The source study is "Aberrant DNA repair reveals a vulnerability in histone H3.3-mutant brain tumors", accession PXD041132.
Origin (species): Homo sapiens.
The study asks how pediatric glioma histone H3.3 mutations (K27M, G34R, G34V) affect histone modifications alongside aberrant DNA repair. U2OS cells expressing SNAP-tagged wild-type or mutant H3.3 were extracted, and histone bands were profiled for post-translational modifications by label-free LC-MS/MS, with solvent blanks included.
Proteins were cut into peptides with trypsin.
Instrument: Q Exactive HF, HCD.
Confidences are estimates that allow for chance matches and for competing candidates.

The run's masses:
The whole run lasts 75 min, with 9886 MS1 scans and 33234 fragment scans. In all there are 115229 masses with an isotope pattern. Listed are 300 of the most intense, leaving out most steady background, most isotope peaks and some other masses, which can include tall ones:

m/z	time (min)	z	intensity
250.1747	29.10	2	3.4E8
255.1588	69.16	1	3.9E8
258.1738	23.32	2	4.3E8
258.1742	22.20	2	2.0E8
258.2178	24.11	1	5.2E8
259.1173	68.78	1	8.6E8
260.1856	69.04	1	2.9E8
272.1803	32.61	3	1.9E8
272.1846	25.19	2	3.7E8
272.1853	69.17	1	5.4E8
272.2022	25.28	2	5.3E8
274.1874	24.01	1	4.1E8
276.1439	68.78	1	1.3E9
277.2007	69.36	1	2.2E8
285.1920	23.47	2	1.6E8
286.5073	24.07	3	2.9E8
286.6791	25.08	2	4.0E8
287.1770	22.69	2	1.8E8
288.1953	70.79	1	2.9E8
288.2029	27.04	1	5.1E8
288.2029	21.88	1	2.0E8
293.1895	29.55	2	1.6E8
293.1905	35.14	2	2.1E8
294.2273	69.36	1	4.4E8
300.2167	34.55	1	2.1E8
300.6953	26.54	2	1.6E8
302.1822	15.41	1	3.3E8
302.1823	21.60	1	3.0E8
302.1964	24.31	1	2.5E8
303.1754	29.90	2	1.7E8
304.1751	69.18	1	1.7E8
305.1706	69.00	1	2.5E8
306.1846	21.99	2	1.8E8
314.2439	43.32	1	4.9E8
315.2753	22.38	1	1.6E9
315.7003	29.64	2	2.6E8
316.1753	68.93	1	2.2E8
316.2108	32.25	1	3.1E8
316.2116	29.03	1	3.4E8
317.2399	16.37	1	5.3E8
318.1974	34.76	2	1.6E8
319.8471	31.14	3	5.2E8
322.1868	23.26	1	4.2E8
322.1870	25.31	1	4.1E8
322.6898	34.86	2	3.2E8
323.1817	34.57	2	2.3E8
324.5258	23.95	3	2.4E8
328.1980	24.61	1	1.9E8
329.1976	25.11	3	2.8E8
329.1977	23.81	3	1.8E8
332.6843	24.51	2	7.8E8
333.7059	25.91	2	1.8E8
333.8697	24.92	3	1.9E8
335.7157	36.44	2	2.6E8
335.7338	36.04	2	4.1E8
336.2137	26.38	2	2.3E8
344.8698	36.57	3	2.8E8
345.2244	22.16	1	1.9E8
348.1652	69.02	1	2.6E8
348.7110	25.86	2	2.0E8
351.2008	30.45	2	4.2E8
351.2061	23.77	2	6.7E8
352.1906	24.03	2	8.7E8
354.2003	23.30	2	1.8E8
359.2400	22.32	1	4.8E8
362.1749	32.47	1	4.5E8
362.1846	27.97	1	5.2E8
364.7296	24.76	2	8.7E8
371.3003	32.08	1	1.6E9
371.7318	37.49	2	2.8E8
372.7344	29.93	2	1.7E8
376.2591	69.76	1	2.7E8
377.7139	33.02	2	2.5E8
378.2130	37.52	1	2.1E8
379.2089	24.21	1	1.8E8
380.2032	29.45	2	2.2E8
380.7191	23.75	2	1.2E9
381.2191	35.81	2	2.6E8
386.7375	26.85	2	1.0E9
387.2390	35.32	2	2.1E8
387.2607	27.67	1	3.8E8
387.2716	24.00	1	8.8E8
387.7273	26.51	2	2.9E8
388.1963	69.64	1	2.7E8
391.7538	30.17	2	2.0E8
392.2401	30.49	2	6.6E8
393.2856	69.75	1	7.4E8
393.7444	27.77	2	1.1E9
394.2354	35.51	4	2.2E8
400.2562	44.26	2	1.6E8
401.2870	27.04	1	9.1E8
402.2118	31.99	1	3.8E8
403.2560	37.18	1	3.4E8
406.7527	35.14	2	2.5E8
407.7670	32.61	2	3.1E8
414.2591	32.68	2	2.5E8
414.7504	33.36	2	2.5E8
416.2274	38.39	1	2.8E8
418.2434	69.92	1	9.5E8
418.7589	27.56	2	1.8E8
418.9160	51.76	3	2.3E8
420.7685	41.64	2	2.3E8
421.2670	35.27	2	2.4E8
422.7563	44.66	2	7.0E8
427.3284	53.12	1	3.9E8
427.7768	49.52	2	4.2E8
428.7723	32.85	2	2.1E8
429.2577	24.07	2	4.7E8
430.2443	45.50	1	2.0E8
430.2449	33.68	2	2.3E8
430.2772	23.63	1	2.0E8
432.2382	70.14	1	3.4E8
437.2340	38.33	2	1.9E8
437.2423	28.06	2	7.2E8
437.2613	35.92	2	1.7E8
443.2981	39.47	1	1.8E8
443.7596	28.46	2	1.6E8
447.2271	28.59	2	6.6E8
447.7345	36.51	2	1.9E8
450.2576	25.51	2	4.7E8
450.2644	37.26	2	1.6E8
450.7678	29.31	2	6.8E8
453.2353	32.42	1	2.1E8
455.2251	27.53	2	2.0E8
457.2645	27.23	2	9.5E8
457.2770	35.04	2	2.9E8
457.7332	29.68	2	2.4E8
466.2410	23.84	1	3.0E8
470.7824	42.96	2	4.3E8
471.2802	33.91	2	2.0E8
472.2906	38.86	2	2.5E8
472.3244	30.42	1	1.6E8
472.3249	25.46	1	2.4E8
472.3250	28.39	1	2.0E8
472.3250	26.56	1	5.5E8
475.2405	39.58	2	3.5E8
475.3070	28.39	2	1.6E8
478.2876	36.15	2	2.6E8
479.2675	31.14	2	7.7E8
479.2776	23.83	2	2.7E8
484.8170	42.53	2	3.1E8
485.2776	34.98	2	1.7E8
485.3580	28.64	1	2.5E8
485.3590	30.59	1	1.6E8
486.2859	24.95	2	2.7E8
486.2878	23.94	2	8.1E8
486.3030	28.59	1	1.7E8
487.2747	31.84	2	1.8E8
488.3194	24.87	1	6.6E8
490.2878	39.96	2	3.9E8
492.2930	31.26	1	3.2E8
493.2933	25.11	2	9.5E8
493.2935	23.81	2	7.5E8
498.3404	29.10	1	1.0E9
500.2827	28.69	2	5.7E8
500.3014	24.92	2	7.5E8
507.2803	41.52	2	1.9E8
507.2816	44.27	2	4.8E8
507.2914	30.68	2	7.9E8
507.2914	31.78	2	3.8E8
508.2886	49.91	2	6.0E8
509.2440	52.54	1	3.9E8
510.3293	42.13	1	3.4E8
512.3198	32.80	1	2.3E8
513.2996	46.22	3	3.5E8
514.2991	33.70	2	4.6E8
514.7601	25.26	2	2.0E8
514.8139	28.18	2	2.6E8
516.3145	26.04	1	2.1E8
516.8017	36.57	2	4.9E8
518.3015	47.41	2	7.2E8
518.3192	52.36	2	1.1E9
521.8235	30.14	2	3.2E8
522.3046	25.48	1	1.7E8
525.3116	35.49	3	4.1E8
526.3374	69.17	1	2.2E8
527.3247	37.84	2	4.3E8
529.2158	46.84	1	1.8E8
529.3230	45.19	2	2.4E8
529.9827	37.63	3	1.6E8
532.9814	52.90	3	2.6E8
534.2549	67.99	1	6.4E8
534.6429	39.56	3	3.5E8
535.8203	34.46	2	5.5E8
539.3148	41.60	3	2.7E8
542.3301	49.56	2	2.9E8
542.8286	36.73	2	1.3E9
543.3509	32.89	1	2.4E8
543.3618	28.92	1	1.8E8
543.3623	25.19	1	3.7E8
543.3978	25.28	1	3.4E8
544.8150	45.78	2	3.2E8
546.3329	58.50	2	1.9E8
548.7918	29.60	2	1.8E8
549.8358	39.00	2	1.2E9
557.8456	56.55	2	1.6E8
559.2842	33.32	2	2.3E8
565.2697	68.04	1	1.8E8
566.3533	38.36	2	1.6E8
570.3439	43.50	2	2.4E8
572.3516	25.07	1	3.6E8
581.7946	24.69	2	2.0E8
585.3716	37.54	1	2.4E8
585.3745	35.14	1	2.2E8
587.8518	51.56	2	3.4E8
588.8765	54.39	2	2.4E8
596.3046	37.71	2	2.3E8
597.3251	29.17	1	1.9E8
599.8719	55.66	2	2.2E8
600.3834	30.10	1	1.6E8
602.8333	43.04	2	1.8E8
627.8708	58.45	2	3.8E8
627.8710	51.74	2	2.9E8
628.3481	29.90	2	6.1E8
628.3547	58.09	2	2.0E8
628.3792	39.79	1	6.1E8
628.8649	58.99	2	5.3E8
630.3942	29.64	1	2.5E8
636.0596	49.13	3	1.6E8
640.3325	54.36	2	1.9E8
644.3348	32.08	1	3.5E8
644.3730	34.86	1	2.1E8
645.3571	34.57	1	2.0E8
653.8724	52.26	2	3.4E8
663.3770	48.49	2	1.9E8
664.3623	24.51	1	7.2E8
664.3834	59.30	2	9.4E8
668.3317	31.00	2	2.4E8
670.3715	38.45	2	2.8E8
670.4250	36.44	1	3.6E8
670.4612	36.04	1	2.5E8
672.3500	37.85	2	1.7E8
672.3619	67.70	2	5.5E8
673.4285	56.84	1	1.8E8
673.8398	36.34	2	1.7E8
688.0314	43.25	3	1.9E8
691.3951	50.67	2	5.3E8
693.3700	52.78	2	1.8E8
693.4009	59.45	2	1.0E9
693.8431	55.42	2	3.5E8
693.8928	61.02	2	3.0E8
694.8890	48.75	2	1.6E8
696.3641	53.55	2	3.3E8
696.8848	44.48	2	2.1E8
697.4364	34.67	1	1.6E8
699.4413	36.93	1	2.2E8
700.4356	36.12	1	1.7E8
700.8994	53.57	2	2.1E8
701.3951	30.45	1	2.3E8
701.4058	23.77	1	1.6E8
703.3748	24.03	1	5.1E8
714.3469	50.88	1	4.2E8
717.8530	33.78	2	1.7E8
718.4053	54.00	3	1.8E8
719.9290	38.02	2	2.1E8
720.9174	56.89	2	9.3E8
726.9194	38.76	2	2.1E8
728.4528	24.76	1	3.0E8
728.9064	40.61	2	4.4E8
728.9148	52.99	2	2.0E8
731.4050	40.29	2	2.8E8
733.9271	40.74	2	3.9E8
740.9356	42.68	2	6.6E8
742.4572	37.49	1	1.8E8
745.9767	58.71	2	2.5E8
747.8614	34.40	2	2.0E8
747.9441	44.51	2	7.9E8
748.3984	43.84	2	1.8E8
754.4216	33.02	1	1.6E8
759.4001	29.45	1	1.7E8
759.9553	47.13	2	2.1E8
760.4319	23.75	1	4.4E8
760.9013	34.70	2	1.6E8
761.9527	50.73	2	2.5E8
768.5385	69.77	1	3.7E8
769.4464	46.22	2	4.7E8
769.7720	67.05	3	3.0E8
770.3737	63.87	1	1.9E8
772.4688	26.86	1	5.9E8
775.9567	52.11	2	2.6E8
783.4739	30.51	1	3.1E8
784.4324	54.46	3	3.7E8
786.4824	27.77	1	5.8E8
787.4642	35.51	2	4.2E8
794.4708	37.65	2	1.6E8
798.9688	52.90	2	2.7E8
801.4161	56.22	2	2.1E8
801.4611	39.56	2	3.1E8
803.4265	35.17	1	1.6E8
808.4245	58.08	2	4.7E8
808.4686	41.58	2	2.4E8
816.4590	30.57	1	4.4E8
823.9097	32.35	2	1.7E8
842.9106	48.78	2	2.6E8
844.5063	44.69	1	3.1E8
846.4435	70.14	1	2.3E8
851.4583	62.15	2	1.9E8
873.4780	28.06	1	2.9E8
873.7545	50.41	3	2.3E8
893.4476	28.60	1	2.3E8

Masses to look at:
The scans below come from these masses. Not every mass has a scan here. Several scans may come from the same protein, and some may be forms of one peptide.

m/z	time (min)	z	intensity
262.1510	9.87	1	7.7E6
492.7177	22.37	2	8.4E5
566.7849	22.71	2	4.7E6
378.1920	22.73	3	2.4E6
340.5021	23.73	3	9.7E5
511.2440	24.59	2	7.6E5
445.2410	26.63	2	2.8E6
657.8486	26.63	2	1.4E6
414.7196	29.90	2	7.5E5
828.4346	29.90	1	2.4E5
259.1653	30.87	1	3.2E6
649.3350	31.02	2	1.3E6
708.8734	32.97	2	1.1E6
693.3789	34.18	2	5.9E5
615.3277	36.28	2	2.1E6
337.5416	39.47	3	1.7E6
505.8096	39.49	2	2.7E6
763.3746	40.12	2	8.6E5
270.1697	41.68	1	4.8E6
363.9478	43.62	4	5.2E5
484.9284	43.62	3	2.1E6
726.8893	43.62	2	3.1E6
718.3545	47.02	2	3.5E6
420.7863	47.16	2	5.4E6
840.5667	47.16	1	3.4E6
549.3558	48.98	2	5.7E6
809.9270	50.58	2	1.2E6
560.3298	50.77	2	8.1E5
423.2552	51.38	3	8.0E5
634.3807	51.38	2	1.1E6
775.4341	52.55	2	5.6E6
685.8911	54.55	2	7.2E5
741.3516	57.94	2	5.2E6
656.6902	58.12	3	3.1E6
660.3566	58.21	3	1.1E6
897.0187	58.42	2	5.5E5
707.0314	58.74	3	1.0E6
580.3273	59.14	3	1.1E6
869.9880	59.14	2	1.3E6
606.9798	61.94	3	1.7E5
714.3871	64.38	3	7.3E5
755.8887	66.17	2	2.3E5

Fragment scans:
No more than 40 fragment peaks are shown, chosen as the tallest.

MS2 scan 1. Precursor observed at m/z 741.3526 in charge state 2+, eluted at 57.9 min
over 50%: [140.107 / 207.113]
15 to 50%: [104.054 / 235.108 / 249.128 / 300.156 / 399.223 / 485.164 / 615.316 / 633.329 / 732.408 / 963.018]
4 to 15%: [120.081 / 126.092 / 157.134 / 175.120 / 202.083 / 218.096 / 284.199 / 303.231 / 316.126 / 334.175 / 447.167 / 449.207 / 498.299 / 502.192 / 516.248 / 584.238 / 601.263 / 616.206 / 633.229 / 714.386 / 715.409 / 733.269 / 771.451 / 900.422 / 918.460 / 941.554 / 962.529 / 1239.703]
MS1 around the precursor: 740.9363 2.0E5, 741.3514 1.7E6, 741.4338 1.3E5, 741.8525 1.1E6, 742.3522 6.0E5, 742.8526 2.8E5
Peak labels: y2 +MV (249.128) | b2 +SF (235.108) | b3 +V (334.175) | b4 +D (449.207) | b5 +K[+56.0262] (633.329) | b8 +VGE (918.460) | b5-H2O (615.316) | b6-H2O (714.386) | a2 (207.113) | SNN internal (316.126) | VDK[+56.0262] internal (399.223) | SNNM internal (447.167) | imm M (104.054) | imm F (120.081)
Top hit: SFVDK[+56.0262]VGESNNMV (90%)
From: Vesicle transport protein GOT1B (GOLT1B, Q9Y3E0)

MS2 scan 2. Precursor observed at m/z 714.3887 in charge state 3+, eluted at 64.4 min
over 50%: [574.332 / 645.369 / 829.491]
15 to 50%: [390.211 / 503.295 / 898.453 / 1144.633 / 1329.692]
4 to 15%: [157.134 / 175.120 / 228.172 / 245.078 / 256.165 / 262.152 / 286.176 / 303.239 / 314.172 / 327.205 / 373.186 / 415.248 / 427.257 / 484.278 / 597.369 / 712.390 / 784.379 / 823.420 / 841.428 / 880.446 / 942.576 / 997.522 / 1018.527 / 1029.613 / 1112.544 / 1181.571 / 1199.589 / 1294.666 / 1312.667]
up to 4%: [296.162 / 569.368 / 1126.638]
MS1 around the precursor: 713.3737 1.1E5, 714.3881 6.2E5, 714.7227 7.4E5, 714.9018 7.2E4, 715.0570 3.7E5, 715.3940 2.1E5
Peak labels: y1 +R (175.120) | y2 +S (262.152) | y3 +Q (390.211) | y4 +I (503.295) | y5 +A (574.332) | y6 +A (645.369) | y7 +K[+56.0262] (829.491) | y7^2 (415.248) | y8 +L (942.576) | y9 +S (1029.613) | y10 +D (1144.633) | b2 +[+56.0262]-KE (314.172) | b3 +L (427.257) | b4 +G (484.278) | b6 +LD (712.390) | b7 +E (841.428) | b8 +G (898.453) | b9 +V (997.522) | b10 +D (1112.544) | b11 +S (1199.589) | b12 +L (1312.667) | y3-NH3 (373.186) | b2-H2O (296.162) | b7-H2O (823.420) | b8-H2O (880.446) | b11-H2O (1181.571) | b12-H2O (1294.666) | a1 (157.134) | a2 (286.176) | K[+56.0262]A-CO internal (228.172) | DE internal (245.078) | K[+56.0262]A internal (256.165) | K[+56.0262]AA internal (327.205)
Top hit: [+56.0262]-KELGLDEGVDSLK[+56.0262]AAIQSR (90%)
From: DnaJ homolog subfamily C member 9 (DNAJC9, Q8WXX5)

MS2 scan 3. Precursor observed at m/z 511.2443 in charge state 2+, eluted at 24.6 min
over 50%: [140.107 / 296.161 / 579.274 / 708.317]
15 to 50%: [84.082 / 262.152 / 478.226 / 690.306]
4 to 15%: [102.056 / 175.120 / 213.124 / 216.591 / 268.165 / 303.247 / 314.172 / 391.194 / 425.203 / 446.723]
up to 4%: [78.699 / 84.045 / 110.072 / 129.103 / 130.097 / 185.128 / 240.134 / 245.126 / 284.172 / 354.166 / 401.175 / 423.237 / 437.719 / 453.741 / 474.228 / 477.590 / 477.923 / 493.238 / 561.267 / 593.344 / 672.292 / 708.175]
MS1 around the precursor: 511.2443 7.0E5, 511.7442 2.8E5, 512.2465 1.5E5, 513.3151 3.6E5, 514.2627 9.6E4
Peak labels: y1 +R (175.120) | y2 +S (262.152) | y3 +E (391.194) | y4 +S (478.226) | y5 +T (579.274) | y6 +E (708.317) | y7^2 +K[+56.0262] (446.723) | b2 +EK[+56.0262] (314.172) | y2-NH3 (245.126) | y5-H2O (561.267) | y6-H2O (690.306) | y7-H2O^2 (437.719) | b2-H2O (296.161) | b3-H2O (425.203) | a1 (102.056) | imm E-H2O (84.045)
Top hit: EK[+56.0262]ETSESR (90%)
From: Band 4.1-like protein 2 (EPB41L2, O43491)

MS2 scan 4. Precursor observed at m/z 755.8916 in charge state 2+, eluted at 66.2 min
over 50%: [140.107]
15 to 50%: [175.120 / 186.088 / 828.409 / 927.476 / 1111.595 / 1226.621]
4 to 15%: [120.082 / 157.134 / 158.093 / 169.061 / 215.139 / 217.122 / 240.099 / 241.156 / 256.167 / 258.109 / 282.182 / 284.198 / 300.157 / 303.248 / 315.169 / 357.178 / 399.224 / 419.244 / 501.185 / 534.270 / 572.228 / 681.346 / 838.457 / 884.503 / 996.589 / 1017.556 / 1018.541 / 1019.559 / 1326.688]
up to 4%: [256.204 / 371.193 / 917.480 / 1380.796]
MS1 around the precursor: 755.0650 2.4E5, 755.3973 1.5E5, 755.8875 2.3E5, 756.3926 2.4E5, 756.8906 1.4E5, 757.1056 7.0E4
Peak labels: y1 +R (175.120) | y3 +LM (419.244) | y4 +D (534.270) | y5 +F (681.346) | y6 +F (828.409) | y7 +V (927.476) | y8 +K[+56.0262] (1111.595) | y9 +D (1226.621) | b2 +AN (186.088) | b2-NH3 (169.061) | a2 (158.093) | K[+56.0262]V-CO internal (256.204) | K[+56.0262]V internal (284.198) | DK[+56.0262] internal (300.157) | VDK[+56.0262] internal (399.224) | imm F (120.082)
Top hit: ANVDK[+56.0262]VFFDLMR (90%)
From: Ras-related protein Ral-A (RALA, P11233) (or a close relative)

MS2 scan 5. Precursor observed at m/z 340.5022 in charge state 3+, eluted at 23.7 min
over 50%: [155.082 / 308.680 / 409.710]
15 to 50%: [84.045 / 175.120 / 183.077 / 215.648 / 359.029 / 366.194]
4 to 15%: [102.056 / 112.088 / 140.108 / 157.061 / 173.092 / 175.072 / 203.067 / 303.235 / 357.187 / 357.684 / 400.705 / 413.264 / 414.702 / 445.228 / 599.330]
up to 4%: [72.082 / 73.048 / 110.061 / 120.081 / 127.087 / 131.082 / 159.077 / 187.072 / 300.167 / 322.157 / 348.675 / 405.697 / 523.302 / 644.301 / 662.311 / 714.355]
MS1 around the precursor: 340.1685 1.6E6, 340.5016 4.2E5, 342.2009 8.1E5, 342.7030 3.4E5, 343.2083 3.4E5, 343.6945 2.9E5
Peak labels: y1 +R (175.120) | y3^2 +VR (215.648) | y5^2 +GE (308.680) | y6^2 +D (366.194) | y7^2 +S (409.710) | y8^2 +A (445.228) | y3-NH3 (413.264) | y5-NH3 (599.330) | y5-NH3^2 (300.167) | y6-NH3 (714.355) | y6-H2O^2 (357.187) | y6-NH3^2 (357.684) | y7-H2O^2 (400.705) | b2-H2O (183.077) | a1 (102.056) | a2 (173.092) | AS-CO internal (131.082) | AS internal (159.077) | SD-CO internal (175.072) | GE internal (187.072) | SD internal (203.067) | imm V (72.082) | imm E-H2O (84.045) | imm R-NH3 (112.088)
Top hit: EASDGEVRR with an M+1 precursor (99%)
From: DnaJ homolog subfamily C member 9 (DNAJC9, Q8WXX5)

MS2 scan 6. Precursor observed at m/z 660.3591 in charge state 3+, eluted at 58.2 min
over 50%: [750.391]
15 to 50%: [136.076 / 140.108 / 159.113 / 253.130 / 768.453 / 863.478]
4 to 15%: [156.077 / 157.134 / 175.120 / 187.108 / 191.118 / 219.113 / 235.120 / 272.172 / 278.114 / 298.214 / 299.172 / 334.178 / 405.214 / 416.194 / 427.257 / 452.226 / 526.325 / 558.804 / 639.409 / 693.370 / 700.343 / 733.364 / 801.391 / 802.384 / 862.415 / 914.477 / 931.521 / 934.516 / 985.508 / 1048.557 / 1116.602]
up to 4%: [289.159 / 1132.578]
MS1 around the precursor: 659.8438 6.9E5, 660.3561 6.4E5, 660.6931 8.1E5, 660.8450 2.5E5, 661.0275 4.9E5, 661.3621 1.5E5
Peak labels: y1 +R (175.120) | y2 +N (289.159) | y3 +Y (452.226) | y5 +GK[+56.0262] (693.370) | y6 +G (750.391) | y7 +I (863.478) | y8 +A (934.516) | y9 +N (1048.557) | b2 +LK[+56.0262] (298.214) | b3 +E (427.257) | b4 +V (526.325) | b5 +L (639.409) | b6 +E (768.453) | b7 +Y (931.521) | b9 +NA (1116.602) | b9^2 (558.804) | y6-NH3 (733.364) | YN internal (278.114) | NAI internal (299.172) | GK[+56.0262]Y internal (405.214) | imm Y (136.076)
Top hit: LK[+56.0262]EVLEYNAIGGK[+56.0262]YNR (85%); anything else (15%)
From: Farnesyl pyrophosphate synthase (FDPS, P14324)

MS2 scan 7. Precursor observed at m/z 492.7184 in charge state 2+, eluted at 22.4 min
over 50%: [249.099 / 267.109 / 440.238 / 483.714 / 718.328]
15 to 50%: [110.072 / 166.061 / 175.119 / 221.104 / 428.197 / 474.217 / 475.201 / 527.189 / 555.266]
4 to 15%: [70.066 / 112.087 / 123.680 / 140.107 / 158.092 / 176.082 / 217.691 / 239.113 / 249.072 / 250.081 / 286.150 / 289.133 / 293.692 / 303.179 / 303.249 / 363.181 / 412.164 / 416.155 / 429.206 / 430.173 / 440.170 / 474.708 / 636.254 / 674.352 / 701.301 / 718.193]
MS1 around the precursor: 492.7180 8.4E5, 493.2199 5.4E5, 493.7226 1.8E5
Peak labels: y1 +R (175.119) | y2 +Q (303.179) | y3 +H (440.238) | y4 +D (555.266) | y5 +Y (718.328) | y6^2 +H (428.197) | b2 +EH (267.109) | b3 +Y (430.173) | y1-NH3 (158.092) | y2-NH3 (286.150) | y5-NH3 (701.301) | b2-H2O (249.099) | b3-H2O (412.164) | b4-H2O (527.189) | a2 (239.113) | precursor-H2O^2 (483.714) | HYD internal (416.155) | imm H (110.072) | imm R-NH3 (112.087)
Top hit: EHYDHQR (99%)
From: 2-(3-amino-3-carboxypropyl)histidine synthase subunit 1 (DPH1, Q9BZG8)

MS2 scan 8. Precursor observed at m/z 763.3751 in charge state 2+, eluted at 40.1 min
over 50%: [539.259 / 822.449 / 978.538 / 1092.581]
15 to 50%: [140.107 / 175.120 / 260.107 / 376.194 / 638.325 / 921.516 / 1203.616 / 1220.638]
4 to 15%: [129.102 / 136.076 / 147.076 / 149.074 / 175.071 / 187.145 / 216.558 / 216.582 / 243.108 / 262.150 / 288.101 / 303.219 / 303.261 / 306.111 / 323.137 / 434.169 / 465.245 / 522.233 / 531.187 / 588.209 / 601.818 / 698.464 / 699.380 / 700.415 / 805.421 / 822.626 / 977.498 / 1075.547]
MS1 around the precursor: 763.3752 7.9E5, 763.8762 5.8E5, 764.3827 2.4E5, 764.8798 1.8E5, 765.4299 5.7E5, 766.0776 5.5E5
Peak labels: y1 +R (175.120) | y2 +S (262.150) | y3 +N (376.194) | y4 +Y (539.259) | y5 +V (638.325) | y6 +K[+56.0262] (822.449) | y7 +V (921.516) | y8 +G (978.538) | y9 +N (1092.581) | y10 +Q (1220.638) | b2 +SS (175.071) | b3 +M (306.111) | b4 +Q (434.169) | y4-NH3 (522.233) | y6-NH3 (805.421) | y9-NH3 (1075.547) | y10-NH3 (1203.616) | y10-H2O^2 (601.818) | b3-H2O (288.101) | b5-NH3 (531.187) | b6-NH3 (588.209) | a2 (147.076) | QN internal (243.108) | MQ internal (260.107) | imm Y (136.076)
Top hit: SSMQNGVK[+56.0262]VYNSR (90%)
From: Sister chromatid cohesion protein DCC1 (DSCC1, Q9BVC3)

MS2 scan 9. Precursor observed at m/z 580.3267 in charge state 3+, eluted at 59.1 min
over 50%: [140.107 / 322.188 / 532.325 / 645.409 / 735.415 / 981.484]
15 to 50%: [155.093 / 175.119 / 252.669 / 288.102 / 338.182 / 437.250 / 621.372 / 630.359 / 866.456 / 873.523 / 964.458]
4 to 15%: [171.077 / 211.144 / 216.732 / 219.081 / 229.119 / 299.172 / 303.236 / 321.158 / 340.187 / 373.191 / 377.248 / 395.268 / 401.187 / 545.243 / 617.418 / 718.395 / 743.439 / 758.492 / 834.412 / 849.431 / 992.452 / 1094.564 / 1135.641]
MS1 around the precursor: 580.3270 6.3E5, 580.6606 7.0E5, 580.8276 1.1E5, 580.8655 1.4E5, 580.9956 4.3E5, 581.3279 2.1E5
Peak labels: y1 +R (175.119) | y2 +Y (338.182) | y3 +V (437.250) | y4 +K[+56.0262] (621.372) | y5 +N (735.415) | y6 +M (866.456) | y7 +D (981.484) | y8 +I (1094.564) | b2 +HK[+56.0262] (322.188) | b4 +PL (532.325) | b5 +L (645.409) | b6 +I (758.492) | b7 +D (873.523) | y2-NH3 (321.158) | y5-NH3 (718.395) | y6-NH3 (849.431) | y7-NH3 (964.458) | a5 (617.418) | PL internal (211.144) | ID internal (229.119) | NK[+56.0262] internal (299.172) | K[+56.0262]PL internal (395.268) | DMNK[+56.0262] internal (545.243)
Top hit: HK[+56.0262]PLLIDMNK[+56.0262]VYR (90%)
From: Plectin (PLEC, Q15149)

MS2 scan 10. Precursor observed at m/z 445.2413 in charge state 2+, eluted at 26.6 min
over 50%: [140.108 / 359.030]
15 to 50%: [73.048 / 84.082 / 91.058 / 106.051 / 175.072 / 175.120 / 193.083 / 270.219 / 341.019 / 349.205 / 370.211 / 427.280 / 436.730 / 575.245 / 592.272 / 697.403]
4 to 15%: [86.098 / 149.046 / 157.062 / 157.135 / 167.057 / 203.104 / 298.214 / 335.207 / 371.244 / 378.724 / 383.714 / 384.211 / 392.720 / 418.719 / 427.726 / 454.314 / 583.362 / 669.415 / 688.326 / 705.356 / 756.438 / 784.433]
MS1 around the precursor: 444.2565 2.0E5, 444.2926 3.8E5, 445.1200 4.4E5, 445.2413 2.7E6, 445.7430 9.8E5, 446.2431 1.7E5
Peak labels: y1 +S (106.051) | y2 +S (193.083) | y5 +REN (592.272) | y6 +L (705.356) | b2 +K[+56.0262]L (298.214) | b3 +R (454.314) | b4 +E (583.362) | b5 +N (697.403) | b5^2 (349.205) | b6 +S (784.433) | b6^2 (392.720) | y2-H2O (175.072) | y5-NH3 (575.245) | y6-NH3 (688.326) | b6-H2O^2 (383.714) | b6-NH3^2 (384.211) | a1 (157.135) | a2 (270.219) | a6 (756.438) | precursor-NH3^2 (436.730) | imm L/I (86.098)
Top hit: K[+56.0262]LRENSS (80%); [+56.0262]-KLRENSS (5%)
The fragments leave the site open.
From: Leucine-rich PPR motif-containing protein, mitochondrial (LRPPRC, P42704)

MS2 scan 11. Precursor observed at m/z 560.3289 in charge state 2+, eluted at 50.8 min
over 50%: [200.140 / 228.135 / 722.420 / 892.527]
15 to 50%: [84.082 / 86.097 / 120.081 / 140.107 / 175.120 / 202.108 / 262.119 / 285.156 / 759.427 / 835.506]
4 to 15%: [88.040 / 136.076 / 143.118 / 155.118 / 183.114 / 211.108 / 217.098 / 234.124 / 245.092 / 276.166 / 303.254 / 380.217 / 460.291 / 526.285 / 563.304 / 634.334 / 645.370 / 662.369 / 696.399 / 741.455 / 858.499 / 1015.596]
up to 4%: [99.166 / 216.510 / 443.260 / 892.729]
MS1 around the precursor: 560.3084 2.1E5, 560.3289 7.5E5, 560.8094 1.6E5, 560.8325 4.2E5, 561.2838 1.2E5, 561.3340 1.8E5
Peak labels: y1 +R (175.120) | y2 +T (276.166) | y3 +K[+56.0262] (460.291) | y5 +YV (722.420) | y6 +L (835.506) | y7 +G (892.527) | b2 +NL (228.135) | b3 +G (285.156) | y3-NH3 (443.260) | b2-NH3 (211.108) | a2 (200.140) | imm L/I (86.097) | imm Y (136.076)
Top hit: NLGLYVK[+56.0262]TR (90%)
From: Neutral alpha-glucosidase AB (GANAB, Q14697)

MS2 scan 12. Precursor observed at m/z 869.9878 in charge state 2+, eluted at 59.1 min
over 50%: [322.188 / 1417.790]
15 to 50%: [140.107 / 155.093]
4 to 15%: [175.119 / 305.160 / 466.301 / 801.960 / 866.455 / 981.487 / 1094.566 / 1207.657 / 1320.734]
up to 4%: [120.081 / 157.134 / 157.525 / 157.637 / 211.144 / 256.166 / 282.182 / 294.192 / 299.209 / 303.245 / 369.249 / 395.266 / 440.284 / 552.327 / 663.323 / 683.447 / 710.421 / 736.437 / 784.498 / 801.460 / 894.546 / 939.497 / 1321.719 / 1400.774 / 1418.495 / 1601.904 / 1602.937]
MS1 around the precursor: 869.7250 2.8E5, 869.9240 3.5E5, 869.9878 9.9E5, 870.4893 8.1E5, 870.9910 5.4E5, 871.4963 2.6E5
The same neutral mass as scan 9, in a different charge state and at about the same time. Recurring here: scan 9's b2, y1, y6, y7 and y8.
Peak labels: y1 +R (175.119) | y6 (866.455) | y7 +D (981.487) | y8 +I (1094.566) | y9 +L (1207.657) | y10 +L (1320.734) | y11 +P (1417.790) | y12 +K[+56.0262] (1601.904) | y12^2 (801.460) | b2 +HK[+56.0262] (322.188) | y11-NH3 (1400.774) | b2-NH3 (305.160) | a2 (294.192) | PL internal (211.144) | K[+56.0262]P internal (282.182) | K[+56.0262]PL internal (395.266) | y12^2 13C (801.960)
Top hit: HK[+56.0262]PLLIDMNK[+56.0262]VYR (90%)
From: Plectin (PLEC, Q15149)

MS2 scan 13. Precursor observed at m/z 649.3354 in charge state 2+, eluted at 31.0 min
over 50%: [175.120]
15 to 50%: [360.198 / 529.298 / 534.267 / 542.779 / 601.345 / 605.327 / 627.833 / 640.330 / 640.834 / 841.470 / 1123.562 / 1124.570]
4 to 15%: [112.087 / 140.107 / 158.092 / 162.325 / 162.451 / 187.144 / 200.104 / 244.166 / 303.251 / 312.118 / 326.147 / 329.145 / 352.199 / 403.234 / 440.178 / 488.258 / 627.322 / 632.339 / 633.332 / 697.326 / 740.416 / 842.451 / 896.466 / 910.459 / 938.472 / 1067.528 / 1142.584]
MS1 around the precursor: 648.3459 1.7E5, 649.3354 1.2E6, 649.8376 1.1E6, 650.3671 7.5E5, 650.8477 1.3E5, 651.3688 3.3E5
Peak labels: y1 +R (175.120) | y3 +GQ (360.198) | y4 +Q (488.258) | y5 +L (601.345) | y9^2 (529.298) | b3 +[-17.0265]-QEA (312.118) | b4 +Q (440.178) | b6 +TR (697.326) | b8 +LQ (938.472) | b10 +GQ (1123.562) | y1-NH3 (158.092) | y6-NH3 (740.416) | y7-NH3 (841.470) | precursor-H2O^2 (640.330) | AQ internal (200.104) | EAQ internal (329.145) | imm R-NH3 (112.087)
Top hit: [-17.0265]-QEAQTRLQGQR (99%)
From: Crk-like protein (CRKL, P46109)

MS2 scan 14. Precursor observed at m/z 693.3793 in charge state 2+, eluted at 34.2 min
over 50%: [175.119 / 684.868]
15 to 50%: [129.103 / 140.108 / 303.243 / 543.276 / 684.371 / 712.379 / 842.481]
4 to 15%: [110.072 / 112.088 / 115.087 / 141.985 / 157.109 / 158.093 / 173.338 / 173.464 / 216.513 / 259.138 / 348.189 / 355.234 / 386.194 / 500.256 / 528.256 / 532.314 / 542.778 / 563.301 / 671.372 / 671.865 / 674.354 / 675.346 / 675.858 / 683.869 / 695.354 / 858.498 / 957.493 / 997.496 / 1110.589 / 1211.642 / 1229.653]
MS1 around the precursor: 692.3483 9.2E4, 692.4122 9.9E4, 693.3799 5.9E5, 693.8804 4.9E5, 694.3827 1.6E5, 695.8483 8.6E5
Peak labels: y1 +R (175.119) | y7 (858.498) | y10 +NQE (1229.653) | b4 (528.256) | b5 +K[+56.0262] (712.379) | b8 +PST (997.496) | b9 +L (1110.589) | b10 +T (1211.642) | y1-H2O (157.109) | y1-NH3 (158.093) | y2-NH3 (259.138) | b5-NH3 (695.354) | a4 (500.256) | precursor-H2O^2 (684.371) | precursor-NH3^2 (684.868) | imm R-NH3 (112.088)
Top hit: RNQEK[+56.0262]PSTLTR (90%)
From: Ceramide synthase 6 (CERS6, Q6ZMG9)

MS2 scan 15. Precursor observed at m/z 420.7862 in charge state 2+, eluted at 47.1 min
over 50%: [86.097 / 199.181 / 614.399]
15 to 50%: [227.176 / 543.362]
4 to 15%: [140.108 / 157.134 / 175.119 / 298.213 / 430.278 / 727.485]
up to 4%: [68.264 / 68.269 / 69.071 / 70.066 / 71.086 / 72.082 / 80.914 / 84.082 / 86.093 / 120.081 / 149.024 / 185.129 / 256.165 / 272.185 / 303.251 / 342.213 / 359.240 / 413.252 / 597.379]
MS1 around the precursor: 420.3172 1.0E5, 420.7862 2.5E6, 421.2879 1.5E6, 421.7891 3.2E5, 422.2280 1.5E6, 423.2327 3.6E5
Peak labels: y1 +R (175.119) | y2 +K[+56.0262] (359.240) | y3 +A (430.278) | y4 +L (543.362) | y4^2 (272.185) | y5 +A (614.399) | y6 +L (727.485) | b2 +IL (227.176) | b3 +A (298.213) | y2-NH3 (342.213) | y3-NH3 (413.252) | y5-NH3 (597.379) | a2 (199.181) | LA-CO internal (157.134) | LA internal (185.129) | AK[+56.0262] internal (256.165) | imm L/I (86.097)
Top hit: ILALAK[+56.0262]R (90%)
From: Abscission/NoCut checkpoint regulator (ZFYVE19, Q96K21)

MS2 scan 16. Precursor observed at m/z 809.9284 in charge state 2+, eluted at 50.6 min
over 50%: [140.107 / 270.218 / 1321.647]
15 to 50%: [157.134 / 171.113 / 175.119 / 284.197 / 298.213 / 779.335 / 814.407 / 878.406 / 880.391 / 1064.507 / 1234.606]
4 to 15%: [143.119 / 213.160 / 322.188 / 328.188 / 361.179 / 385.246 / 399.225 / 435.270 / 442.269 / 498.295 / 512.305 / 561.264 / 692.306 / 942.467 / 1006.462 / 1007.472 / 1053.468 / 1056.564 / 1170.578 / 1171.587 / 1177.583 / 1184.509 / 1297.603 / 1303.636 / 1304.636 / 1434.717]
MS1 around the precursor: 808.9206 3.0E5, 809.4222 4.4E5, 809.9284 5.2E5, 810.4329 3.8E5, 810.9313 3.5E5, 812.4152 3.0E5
Peak labels: y1 +R (175.119) | y3 +GE (361.179) | y5 +AE (561.264) | y6 +M (692.306) | y7 +S (779.335) | y8 +T (880.391) | y9 +K[+56.0262] (1064.507) | y10 +L (1177.583) | y11 +G (1234.606) | y12 +S (1321.647) | y13 +I (1434.717) | b2 +K[+56.0262]I (298.213) | b3 +S (385.246) | b4 +G (442.269) | y12-H2O (1303.636) | y12-NH3 (1304.636) | a1 (157.134) | a2 (270.218) | GL-CO internal (143.119) | GL internal (171.113)
Top hit: K[+56.0262]ISGLK[+56.0262]TSMAEGER (90%)
From: DNA-directed RNA polymerases I and III subunit RPAC2 (POLR1D, P0DPB6)

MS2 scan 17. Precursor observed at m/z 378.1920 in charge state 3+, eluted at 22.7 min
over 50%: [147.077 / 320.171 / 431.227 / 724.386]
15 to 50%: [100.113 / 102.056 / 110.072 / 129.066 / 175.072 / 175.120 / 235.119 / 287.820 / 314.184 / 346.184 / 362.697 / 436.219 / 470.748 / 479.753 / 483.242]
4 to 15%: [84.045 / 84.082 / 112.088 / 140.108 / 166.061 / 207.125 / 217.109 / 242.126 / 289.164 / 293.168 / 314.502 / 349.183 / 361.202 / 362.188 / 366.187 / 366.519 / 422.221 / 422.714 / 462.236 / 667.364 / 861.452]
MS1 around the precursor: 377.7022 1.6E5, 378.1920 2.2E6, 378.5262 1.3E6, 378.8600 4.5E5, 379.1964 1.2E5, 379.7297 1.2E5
Peak labels: y1 +R (175.120) | y2 +N (289.164) | y3 +G (346.184) | y4 +H (483.242) | y4^2 (242.126) | y5 +K[+56.0262] (667.364) | y6 +G (724.386) | y6^2 (362.697) | y7 +H (861.452) | y7^2 (431.227) | y7^3 (287.820) | y8^2 +P (479.753) | y8^3 (320.171) | y9^3 +S (349.183) | b2 +SS (175.072) | a2 (147.077) | PH-CO internal (207.125) | PH internal (235.119) | imm H (110.072) | imm R-NH3 (112.088)
Top hit: SSPHGK[+56.0262]HGNR (90%)
From: Crk-like protein (CRKL, P46109)

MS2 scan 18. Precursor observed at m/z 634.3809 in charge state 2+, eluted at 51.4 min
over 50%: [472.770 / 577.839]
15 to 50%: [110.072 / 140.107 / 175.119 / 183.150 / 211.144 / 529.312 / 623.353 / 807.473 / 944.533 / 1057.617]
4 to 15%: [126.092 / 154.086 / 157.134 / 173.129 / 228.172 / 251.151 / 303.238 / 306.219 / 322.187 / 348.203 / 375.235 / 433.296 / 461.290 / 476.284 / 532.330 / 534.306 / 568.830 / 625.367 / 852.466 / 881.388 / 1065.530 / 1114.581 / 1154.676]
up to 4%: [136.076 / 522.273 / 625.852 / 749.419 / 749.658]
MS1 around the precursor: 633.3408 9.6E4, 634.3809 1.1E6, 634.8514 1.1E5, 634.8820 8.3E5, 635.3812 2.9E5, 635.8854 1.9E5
Peak labels: y1 +R (175.119) | y3 +SI (375.235) | y4 +T (476.284) | y5 +F (623.353) | y6 +K[+56.0262] (807.473) | y7 +H (944.533) | y7^2 (472.770) | y8 +L (1057.617) | y8^2 (529.312) | y9 +P (1154.676) | y9^2 (577.839) | b2 +IP (211.144) | b4 +LH (461.290) | y9-H2O^2 (568.830) | b3-H2O (306.219) | a2 (183.150) | a4 (433.296) | LH internal (251.151) | HK[+56.0262] internal (322.187) | PLH internal (348.203) | imm H (110.072)
Top hit: IPLHK[+56.0262]FTSIR (90%)
From: Cathepsin D (CTSD, P07339)

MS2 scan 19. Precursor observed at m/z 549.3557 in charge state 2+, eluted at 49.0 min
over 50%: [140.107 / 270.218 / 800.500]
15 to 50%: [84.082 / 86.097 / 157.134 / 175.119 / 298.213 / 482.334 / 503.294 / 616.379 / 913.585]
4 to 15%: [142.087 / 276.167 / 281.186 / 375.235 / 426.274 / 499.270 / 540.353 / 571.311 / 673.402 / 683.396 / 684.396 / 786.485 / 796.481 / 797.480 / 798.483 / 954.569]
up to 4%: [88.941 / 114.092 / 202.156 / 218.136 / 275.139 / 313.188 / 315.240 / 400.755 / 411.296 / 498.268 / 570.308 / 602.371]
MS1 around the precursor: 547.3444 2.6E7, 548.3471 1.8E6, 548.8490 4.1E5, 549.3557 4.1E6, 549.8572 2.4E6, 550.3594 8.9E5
Peak labels: y1 +R (175.119) | y2 +T (276.167) | y3 +V (375.235) | y4 +Q (503.294) | y5 +I (616.379) | y6 +K[+56.0262] (800.500) | y6^2 (400.755) | y7 +L (913.585) | b2 +K[+56.0262]L (298.213) | b3 +K[+56.0262] (482.334) | b2-NH3 (281.186) | a1 (157.134) | a2 (270.218) | precursor-H2O^2 (540.353) | LK[+56.0262]I internal (411.296) | K[+56.0262]IQ internal (426.274) | imm L/I (86.097)
Top hit: K[+56.0262]LK[+56.0262]IQVTR (85%); K[+56.0262]LK[+56.0262]LQVTR (5%)
The I/L forms fit the peaks equally well.
From: Glypican-6 (GPC6, Q9Y625) (or a close relative)

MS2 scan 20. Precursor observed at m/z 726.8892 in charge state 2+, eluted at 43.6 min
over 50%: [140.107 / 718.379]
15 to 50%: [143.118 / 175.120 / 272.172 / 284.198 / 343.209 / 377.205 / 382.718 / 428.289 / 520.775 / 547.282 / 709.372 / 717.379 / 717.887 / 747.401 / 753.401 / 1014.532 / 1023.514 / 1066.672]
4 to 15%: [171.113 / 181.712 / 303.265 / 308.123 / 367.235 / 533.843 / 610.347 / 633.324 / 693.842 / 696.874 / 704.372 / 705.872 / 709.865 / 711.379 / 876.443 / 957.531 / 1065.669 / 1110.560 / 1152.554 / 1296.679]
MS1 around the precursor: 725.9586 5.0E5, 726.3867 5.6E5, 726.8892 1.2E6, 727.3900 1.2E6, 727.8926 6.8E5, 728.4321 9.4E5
Peak labels: y1 +R (175.120) | y2 +P (272.172) | y3 +A (343.209) | y6^2 +HQR (382.718) | y8^2 +FE (520.775) | b2 +GL (171.113) | b3 +L (284.198) | b9 (1110.560) | y5-NH3 (610.347) | y6-NH3 (747.401) | y7-NH3 (876.443) | y8-NH3 (1023.514) | y9-NH3 (1152.554) | y10-NH3^2 (633.324) | b9-NH3^2 (547.282) | a2 (143.118) | precursor-H2O^2 (717.887) | precursor-NH3^2 (718.379)
Top hit: GLLEFEHQRAPR (99%)
From: Neutral alpha-glucosidase AB (GANAB, Q14697)

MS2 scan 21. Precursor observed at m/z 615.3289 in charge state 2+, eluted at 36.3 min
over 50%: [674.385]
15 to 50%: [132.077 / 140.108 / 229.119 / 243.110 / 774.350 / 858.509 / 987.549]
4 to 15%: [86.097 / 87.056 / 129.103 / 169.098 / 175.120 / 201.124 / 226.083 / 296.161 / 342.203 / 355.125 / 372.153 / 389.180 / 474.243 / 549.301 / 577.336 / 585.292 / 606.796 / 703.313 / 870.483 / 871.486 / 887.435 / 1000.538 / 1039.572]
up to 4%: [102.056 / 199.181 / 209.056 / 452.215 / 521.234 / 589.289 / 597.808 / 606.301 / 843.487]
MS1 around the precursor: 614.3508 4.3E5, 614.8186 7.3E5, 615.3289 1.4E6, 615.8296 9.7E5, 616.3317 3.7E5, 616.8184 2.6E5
Compared with scan 14, this peptide measures about 156.10 Da lighter. Shared peaks include scan 14's y1 and y7. Moved by the same mass: that scan's b4 to 372.153 (b3 here).
Peak labels: y1 +R (175.120) | y5 (577.336) | y6 +P (674.385) | y7 +K[+56.0262] (858.509) | y8 +E (987.549) | b2 +NQ (243.110) | b3 +E (372.153) | y9-H2O^2 (549.301) | b2-NH3 (226.083) | b3-NH3 (355.125) | a1 (87.056) | imm L/I (86.097) | imm E (102.056)
Top hit: NQEK[+56.0262]PSTLTR (90%)
From: Ceramide synthase 6 (CERS6, Q6ZMG9)

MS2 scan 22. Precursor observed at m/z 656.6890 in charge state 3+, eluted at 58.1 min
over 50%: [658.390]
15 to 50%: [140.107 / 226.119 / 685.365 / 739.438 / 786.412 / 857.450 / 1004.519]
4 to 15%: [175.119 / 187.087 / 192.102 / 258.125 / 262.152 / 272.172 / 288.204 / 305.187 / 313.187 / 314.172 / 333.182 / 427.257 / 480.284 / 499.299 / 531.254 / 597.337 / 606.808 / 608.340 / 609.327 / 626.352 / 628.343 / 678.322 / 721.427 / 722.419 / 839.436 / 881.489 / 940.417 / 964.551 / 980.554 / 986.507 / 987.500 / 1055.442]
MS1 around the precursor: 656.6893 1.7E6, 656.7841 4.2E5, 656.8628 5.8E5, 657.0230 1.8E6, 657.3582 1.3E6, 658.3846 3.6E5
Peak labels: y1 +R (175.119) | y2 +P (272.172) | y4 +NL (499.299) | y5 +E (628.343) | y6 +G (685.365) | y7 +T (786.412) | y8 +A (857.450) | y9 +F (1004.519) | b3 +QAI (313.187) | b5 +K[+56.0262]E (626.352) | b6 +L (739.438) | b8 +PQ (964.551) | y8-H2O (839.436) | y9-H2O (986.507) | y9-NH3 (987.500) | y11-NH3^2 (606.808) | b4-NH3 (480.284) | b5-H2O (608.340) | b5-NH3 (609.327) | b6-H2O (721.427) | PQ internal (226.119) | K[+56.0262]E internal (314.172) | IK[+56.0262]E internal (427.257)
Top hit: QAIK[+56.0262]ELPQFATGENLPR (90%)
From: Apoptosis inhibitor 5 (API5, Q9BZZ5)

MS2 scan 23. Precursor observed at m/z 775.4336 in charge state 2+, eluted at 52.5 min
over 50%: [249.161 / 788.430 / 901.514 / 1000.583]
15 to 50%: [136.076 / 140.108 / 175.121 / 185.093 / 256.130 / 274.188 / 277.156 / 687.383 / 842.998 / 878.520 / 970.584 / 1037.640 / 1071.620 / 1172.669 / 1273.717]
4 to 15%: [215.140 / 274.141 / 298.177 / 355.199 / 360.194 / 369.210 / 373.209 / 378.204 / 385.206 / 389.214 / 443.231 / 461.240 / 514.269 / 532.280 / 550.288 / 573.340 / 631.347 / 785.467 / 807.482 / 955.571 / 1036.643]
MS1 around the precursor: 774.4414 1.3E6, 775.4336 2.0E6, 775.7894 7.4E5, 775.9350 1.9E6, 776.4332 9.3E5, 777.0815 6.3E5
Peak labels: y1 +R (175.121) | y2 +V (274.188) | y3 +D (389.214) | y4 +K[+56.0262] (573.340) | y5 +N (687.383) | y6 +T (788.430) | y7 +I (901.514) | y8 +V (1000.583) | y9 +A (1071.620) | y10 +T (1172.669) | y11 +T (1273.717) | b2 +YL (277.156) | b3 +T (378.204) | b5 +TA (550.288) | b3-H2O (360.194) | b4-H2O (461.240) | b5-H2O (532.280) | b6-H2O (631.347) | a2 (249.161) | LT internal (215.140) | TTA-H2O internal (256.130) | TTA internal (274.141) | TTAV internal (373.209) | imm Y (136.076)
Top hit: YLTTAVITNK[+56.0262]DVR (90%)
From: Eukaryotic translation initiation factor 3 subunit E (EIF3E, P60228)

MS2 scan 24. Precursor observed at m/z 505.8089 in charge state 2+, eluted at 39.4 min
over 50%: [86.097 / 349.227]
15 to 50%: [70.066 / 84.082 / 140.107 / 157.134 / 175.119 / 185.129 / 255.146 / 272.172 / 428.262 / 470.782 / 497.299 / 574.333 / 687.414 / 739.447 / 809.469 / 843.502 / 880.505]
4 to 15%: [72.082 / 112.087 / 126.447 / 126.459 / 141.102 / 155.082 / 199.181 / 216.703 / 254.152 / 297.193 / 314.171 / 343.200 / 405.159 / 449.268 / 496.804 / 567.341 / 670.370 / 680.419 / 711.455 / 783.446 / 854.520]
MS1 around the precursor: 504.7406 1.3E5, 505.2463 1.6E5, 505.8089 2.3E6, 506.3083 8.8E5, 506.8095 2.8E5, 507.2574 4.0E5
Peak labels: y1 +R (175.119) | y2 +P (272.172) | y4 +GV (428.262) | y6^2 +LR (349.227) | y8^2 +AE (449.268) | b2 +LA (185.129) | b3 +E (314.171) | b7 (739.447) | y2-NH3 (255.146) | y5-NH3 (567.341) | y6-NH3 (680.419) | y7-NH3 (809.469) | y8-NH3 (880.505) | a2 (157.134) | a7 (711.455) | precursor-H2O^2 (496.804) | precursor-NH3^2 (497.299) | GVP internal (254.152) | imm P (70.066) | imm V (72.082) | imm L/I (86.097) | imm R-NH3 (112.087)
Top hit: LAELRGVPR (99%)
From: Dihydropyrimidinase-related protein 2 (DPYSL2, Q16555)

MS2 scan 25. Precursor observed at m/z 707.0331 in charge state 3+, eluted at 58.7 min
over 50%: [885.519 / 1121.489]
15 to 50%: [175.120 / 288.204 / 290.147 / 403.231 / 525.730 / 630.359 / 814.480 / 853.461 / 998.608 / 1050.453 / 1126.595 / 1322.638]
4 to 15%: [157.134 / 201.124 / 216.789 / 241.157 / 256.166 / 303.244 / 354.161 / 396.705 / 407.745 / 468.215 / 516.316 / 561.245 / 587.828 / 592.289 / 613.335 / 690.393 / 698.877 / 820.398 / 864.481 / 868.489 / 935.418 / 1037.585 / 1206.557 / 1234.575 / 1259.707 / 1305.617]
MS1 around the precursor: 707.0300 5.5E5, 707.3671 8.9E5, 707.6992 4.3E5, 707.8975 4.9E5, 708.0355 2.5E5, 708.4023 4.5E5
Peak labels: y1 +R (175.120) | y2 +D (290.147) | y3 +I (403.231) | y4 +L (516.316) | y5 +N (630.359) | y6 +K[+56.0262] (814.480) | y6^2 (407.745) | y7 +A (885.519) | y8 +I (998.608) | b5 (592.289) | b6^2 +D (354.161) | b7 +I (820.398) | b8 +D (935.418) | b8^2 (468.215) | b9 +D (1050.453) | b9^2 (525.730) | b10 +A (1121.489) | b10^2 (561.245) | b11 +I (1234.575) | b12 +A (1305.617) | y5-NH3 (613.335) | y7-NH3 (868.489) | AK[+56.0262] internal (256.166)
Top hit: SGRQYDIDDAIAK[+56.0262]NLIDR (90%)
From: Plectin (PLEC, Q15149)

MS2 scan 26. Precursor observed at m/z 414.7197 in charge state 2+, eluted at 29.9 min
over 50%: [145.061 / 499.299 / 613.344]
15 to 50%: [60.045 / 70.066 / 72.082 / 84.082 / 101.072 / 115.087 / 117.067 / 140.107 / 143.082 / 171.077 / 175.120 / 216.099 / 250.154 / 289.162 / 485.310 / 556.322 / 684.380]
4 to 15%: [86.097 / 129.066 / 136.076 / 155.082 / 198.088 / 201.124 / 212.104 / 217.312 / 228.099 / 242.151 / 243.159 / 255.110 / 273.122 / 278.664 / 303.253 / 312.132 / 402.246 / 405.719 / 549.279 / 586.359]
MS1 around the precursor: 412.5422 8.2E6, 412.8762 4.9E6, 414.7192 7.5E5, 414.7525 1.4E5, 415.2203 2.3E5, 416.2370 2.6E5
Peak labels: y1 +R (175.120) | y3 +GG (289.162) | y4 +L (402.246) | y5 +P (499.299) | y5^2 (250.154) | y6 +G (556.322) | y6^2 (278.664) | y7 +G (613.344) | y8 +A (684.380) | b2 +SG (145.061) | b3 +A (216.099) | b4 +G (273.122) | b3-H2O (198.088) | b4-H2O (255.110) | b5-H2O (312.132) | a1 (60.045) | a2 (117.067) | precursor-H2O^2 (405.719) | GA-CO internal (101.072) | GA internal (129.066) | GP internal (155.082) | GGP internal (212.104) | imm P (70.066) | imm L/I (86.097)
Top hit: SGAGGPLGGR (99%)
From: Prostate tumor-overexpressed gene 1 protein (PTOV1, Q86YD1)

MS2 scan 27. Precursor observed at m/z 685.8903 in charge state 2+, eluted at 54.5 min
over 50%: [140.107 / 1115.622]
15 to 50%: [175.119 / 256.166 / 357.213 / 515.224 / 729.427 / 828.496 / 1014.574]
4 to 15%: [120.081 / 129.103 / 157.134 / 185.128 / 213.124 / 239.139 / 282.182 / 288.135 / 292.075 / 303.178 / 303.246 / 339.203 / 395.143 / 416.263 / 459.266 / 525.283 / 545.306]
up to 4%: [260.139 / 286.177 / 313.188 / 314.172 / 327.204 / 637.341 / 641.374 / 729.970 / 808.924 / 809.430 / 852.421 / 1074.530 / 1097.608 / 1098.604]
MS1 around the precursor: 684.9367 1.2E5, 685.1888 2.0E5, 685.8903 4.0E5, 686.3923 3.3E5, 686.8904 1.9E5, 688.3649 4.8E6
Peak labels: y1 +R (175.119) | y2 +Q (303.178) | y3 +L (416.263) | y4 +E (545.306) | y5 +K[+56.0262] (729.427) | y6 +V (828.496) | y7 +W (1014.574) | y8 +T (1115.622) | b2 +AK[+56.0262] (256.166) | b3 +T (357.213) | y8-H2O (1097.608) | y8-NH3 (1098.604) | y9-H2O^2 (641.374) | b2-NH3 (239.139) | b3-H2O (339.203) | b4-H2O (525.283) | TW-CO internal (260.139) | K[+56.0262]T internal (286.177) | TW internal (288.135) | K[+56.0262]E internal (314.172)
Top hit: AK[+56.0262]TWVK[+56.0262]ELQR (90%)
From: Ras-related protein Rab-5B (RAB5B, P61020)

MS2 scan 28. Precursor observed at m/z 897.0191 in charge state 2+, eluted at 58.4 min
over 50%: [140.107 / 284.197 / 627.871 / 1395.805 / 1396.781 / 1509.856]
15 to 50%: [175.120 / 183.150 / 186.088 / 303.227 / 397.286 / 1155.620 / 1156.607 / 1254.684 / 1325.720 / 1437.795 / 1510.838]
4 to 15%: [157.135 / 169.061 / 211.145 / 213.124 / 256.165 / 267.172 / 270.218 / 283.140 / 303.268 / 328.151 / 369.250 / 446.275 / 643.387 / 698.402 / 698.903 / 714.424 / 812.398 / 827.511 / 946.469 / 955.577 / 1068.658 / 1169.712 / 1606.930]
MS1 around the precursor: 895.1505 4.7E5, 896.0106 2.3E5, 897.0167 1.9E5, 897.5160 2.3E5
Peak labels: y1 +R (175.120) | y5 (643.387) | y6 +A (714.424) | y7 +L (827.511) | y8 +Q (955.577) | y9 +L (1068.658) | y10 +T (1169.712) | y12 +PE (1395.805) | y12^2 (698.402) | b2 +GQ (186.088) | b3 +P (283.140) | b2-NH3 (169.061) | LAV internal (284.197) | PET internal (328.151) | y12^2 13C (698.903)
Top hit: GQPLPETLQLAVQGK[+56.0262]R with an M+2 precursor (90%)
From: SWI/SNF-related matrix-associated actin-dependent regulator of chromatin subfamily A member 2 (SMARCA2, P51531)

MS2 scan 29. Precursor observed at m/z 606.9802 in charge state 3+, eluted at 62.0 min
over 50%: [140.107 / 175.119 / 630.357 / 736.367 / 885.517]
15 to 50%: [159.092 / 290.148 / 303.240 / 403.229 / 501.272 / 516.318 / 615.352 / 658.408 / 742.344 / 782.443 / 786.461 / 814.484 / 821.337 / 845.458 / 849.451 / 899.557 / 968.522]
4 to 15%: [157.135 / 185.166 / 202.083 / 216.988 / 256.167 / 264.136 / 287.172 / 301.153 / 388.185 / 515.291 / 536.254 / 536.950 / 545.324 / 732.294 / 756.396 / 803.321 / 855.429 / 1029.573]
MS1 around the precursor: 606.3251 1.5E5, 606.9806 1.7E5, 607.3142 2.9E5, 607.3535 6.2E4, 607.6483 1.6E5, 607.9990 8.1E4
Relative to scan 25, the neutral mass is about 300.16 Da lighter. Shared peaks include scan 25's y1, y2, y3, y4, y5, y6 and y7. Shifted by that mass: that scan's b10 to 821.337 (b7 here).
Peak labels: y1 +R (175.119) | y2 +D (290.148) | y3 +I (403.229) | y4 +L (516.318) | y5 +N (630.357) | y6 +K[+56.0262] (814.484) | y7 +A (885.517) | b7 (821.337) | b6-H2O (732.294) | b7-H2O (803.321) | b13-H2O^2 (756.396) | a2 (264.136) | AK[+56.0262] internal (256.167)
Top hit: QYDIDDAIAK[+56.0262]NLIDR (90%)
From: Plectin (PLEC, Q15149)

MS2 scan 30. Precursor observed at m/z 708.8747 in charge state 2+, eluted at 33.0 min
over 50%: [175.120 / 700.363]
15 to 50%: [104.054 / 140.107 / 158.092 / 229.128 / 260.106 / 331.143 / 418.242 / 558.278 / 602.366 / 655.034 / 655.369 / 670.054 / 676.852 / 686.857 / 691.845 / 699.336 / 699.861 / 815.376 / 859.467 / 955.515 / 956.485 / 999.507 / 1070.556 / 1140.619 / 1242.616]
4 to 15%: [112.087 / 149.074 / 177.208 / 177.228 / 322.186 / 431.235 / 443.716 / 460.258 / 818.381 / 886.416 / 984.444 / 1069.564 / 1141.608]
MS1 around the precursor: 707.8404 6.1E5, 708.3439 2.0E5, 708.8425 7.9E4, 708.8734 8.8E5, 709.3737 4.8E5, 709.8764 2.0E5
Peak labels: y1 +R (175.120) | y4 +ATA (418.242) | y6 +AI (602.366) | y8 +QE (859.467) | b2 +MQ (260.106) | b3 +A (331.143) | b5 +AR (558.278) | b7 +QE (815.376) | b8 +A (886.416) | b8^2 (443.716) | b9 +I (999.507) | b10 +A (1070.556) | b12 +TA (1242.616) | y1-NH3 (158.092) | y2-NH3 (229.128) | y10-NH3 (1069.564) | y11-NH3 (1140.619) | precursor-H2O^2 (699.861) | precursor-NH3^2 (700.363) | imm M (104.054) | imm R-NH3 (112.087)
Top hit: MQAARQEAIATAR (99%)
From: 2-(3-amino-3-carboxypropyl)histidine synthase subunit 1 (DPH1, Q9BZG8)

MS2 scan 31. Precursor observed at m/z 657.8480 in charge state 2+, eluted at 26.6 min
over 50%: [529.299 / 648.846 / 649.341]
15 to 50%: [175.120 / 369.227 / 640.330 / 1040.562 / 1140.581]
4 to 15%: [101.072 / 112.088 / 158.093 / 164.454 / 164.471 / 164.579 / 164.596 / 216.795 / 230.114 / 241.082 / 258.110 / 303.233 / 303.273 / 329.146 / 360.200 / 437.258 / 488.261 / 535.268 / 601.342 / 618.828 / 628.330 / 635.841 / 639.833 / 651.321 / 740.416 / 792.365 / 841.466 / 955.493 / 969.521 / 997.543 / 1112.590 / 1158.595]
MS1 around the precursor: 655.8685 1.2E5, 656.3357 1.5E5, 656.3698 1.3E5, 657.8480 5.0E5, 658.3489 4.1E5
Against scan 13, this peptide measures about 17.03 Da heavier. The peaks in common include that scan's y1, y3, y4, y5 and y9^2. Moved by the same mass: scan 13's b3 to 329.146, b8 to 955.493, b10 to 1140.581.
Peak labels: y1 +R (175.120) | y3 +GQ (360.200) | y4 +Q (488.261) | y5 +L (601.342) | y9^2 (529.299) | b2 +QE (258.110) | b3 +A (329.146) | b8 (955.493) | b10 +GQ (1140.581) | y1-NH3 (158.093) | y6-NH3 (740.416) | y7-NH3 (841.466) | y8-NH3 (969.521) | y9-NH3 (1040.562) | b2-NH3 (241.082) | a1 (101.072) | a2 (230.114) | a10 (1112.590) | precursor-H2O^2 (648.846) | precursor-NH3^2 (649.341) | imm R-NH3 (112.088)
Top hit: QEAQTRLQGQR (99%)
From: Crk-like protein (CRKL, P46109)

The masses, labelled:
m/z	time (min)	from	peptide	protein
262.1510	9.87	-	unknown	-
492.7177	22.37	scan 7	EHYDHQR	DPH1
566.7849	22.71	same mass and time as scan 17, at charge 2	SSPHGK[+56.0262]HGNR	CRKL
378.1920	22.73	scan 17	SSPHGK[+56.0262]HGNR	CRKL
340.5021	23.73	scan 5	EASDGEVRR with an M+1 precursor	DNAJC9
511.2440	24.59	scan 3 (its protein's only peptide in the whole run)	EK[+56.0262]ETSESR	EPB41L2 (rests on one peptide)
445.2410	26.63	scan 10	K[+56.0262]LRENSS (site uncertain)	LRPPRC
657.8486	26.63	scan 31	QEAQTRLQGQR	CRKL
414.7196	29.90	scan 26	SGAGGPLGGR	PTOV1
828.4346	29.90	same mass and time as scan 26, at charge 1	SGAGGPLGGR	PTOV1
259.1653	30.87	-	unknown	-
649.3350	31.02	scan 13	[-17.0265]-QEAQTRLQGQR	CRKL
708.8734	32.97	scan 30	MQAARQEAIATAR	DPH1
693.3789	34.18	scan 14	RNQEK[+56.0262]PSTLTR	CERS6
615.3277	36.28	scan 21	NQEK[+56.0262]PSTLTR	CERS6
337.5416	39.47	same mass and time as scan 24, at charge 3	LAELRGVPR	DPYSL2
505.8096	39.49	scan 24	LAELRGVPR	DPYSL2
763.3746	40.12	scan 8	SSMQNGVK[+56.0262]VYNSR	DSCC1
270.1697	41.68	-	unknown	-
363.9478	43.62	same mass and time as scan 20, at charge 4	GLLEFEHQRAPR	GANAB
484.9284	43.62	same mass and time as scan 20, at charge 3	GLLEFEHQRAPR	GANAB
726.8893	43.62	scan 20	GLLEFEHQRAPR	GANAB
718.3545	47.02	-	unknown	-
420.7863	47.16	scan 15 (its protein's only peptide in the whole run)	ILALAK[+56.0262]R	ZFYVE19 (rests on one peptide)
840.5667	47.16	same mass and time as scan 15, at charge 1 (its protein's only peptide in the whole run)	ILALAK[+56.0262]R	ZFYVE19 (rests on one peptide)
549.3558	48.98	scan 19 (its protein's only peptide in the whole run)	K[+56.0262]LK[+56.0262]IQVTR	GPC6 (or a close relative) (rests on one peptide)
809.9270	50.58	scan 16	K[+56.0262]ISGLK[+56.0262]TSMAEGER	POLR1D
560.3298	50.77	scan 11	NLGLYVK[+56.0262]TR	GANAB
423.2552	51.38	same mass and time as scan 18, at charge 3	IPLHK[+56.0262]FTSIR	CTSD
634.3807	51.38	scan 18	IPLHK[+56.0262]FTSIR	CTSD
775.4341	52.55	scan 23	YLTTAVITNK[+56.0262]DVR	EIF3E
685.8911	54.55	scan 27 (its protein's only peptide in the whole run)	AK[+56.0262]TWVK[+56.0262]ELQR	RAB5B (rests on one peptide)
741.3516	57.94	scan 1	SFVDK[+56.0262]VGESNNMV	GOLT1B
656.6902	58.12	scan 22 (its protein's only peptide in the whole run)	QAIK[+56.0262]ELPQFATGENLPR	API5 (rests on one peptide)
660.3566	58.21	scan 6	LK[+56.0262]EVLEYNAIGGK[+56.0262]YNR	FDPS
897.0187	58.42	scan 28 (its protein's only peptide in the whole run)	GQPLPETLQLAVQGK[+56.0262]R with an M+2 precursor	SMARCA2 (rests on one peptide)
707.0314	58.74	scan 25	SGRQYDIDDAIAK[+56.0262]NLIDR	PLEC
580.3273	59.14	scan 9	HK[+56.0262]PLLIDMNK[+56.0262]VYR	PLEC
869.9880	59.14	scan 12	HK[+56.0262]PLLIDMNK[+56.0262]VYR	PLEC
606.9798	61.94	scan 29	QYDIDDAIAK[+56.0262]NLIDR	PLEC
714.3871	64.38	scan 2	[+56.0262]-KELGLDEGVDSLK[+56.0262]AAIQSR	DNAJC9
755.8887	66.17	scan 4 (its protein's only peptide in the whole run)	ANVDK[+56.0262]VFFDLMR	RALA (or a close relative) (rests on one peptide)

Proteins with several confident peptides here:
- Scans 2 and 5: 2 peptides of DnaJ homolog subfamily C member 9 (DNAJC9, Q8WXX5). These scans cover residues 25-33 and 205-223 of its 260 residues.
- Scans 7 and 30: 2 peptides of 2-(3-amino-3-carboxypropyl)histidine synthase subunit 1 (DPH1, Q9BZG8). These scans cover residues 261-280 of its 438 residues.
- Scans 9, 12, 25 and 29: 3 peptides of Plectin (PLEC, Q15149). These scans cover residues 337-349 and 4336-4353 of its 4684 residues.
- Scans 11 and 20: 2 peptides of Neutral alpha-glucosidase AB (GANAB, Q14697). These scans cover residues 174-185 and 485-493 of its 944 residues.
- Scans 13, 17 and 31: 2 peptides of Crk-like protein (CRKL, P46109). These scans cover residues 22-32 and 184-193 of its 303 residues.
- Scans 14 and 21: 2 peptides of Ceramide synthase 6 (CERS6, Q6ZMG9). These scans cover residues 121-131 of its 384 residues.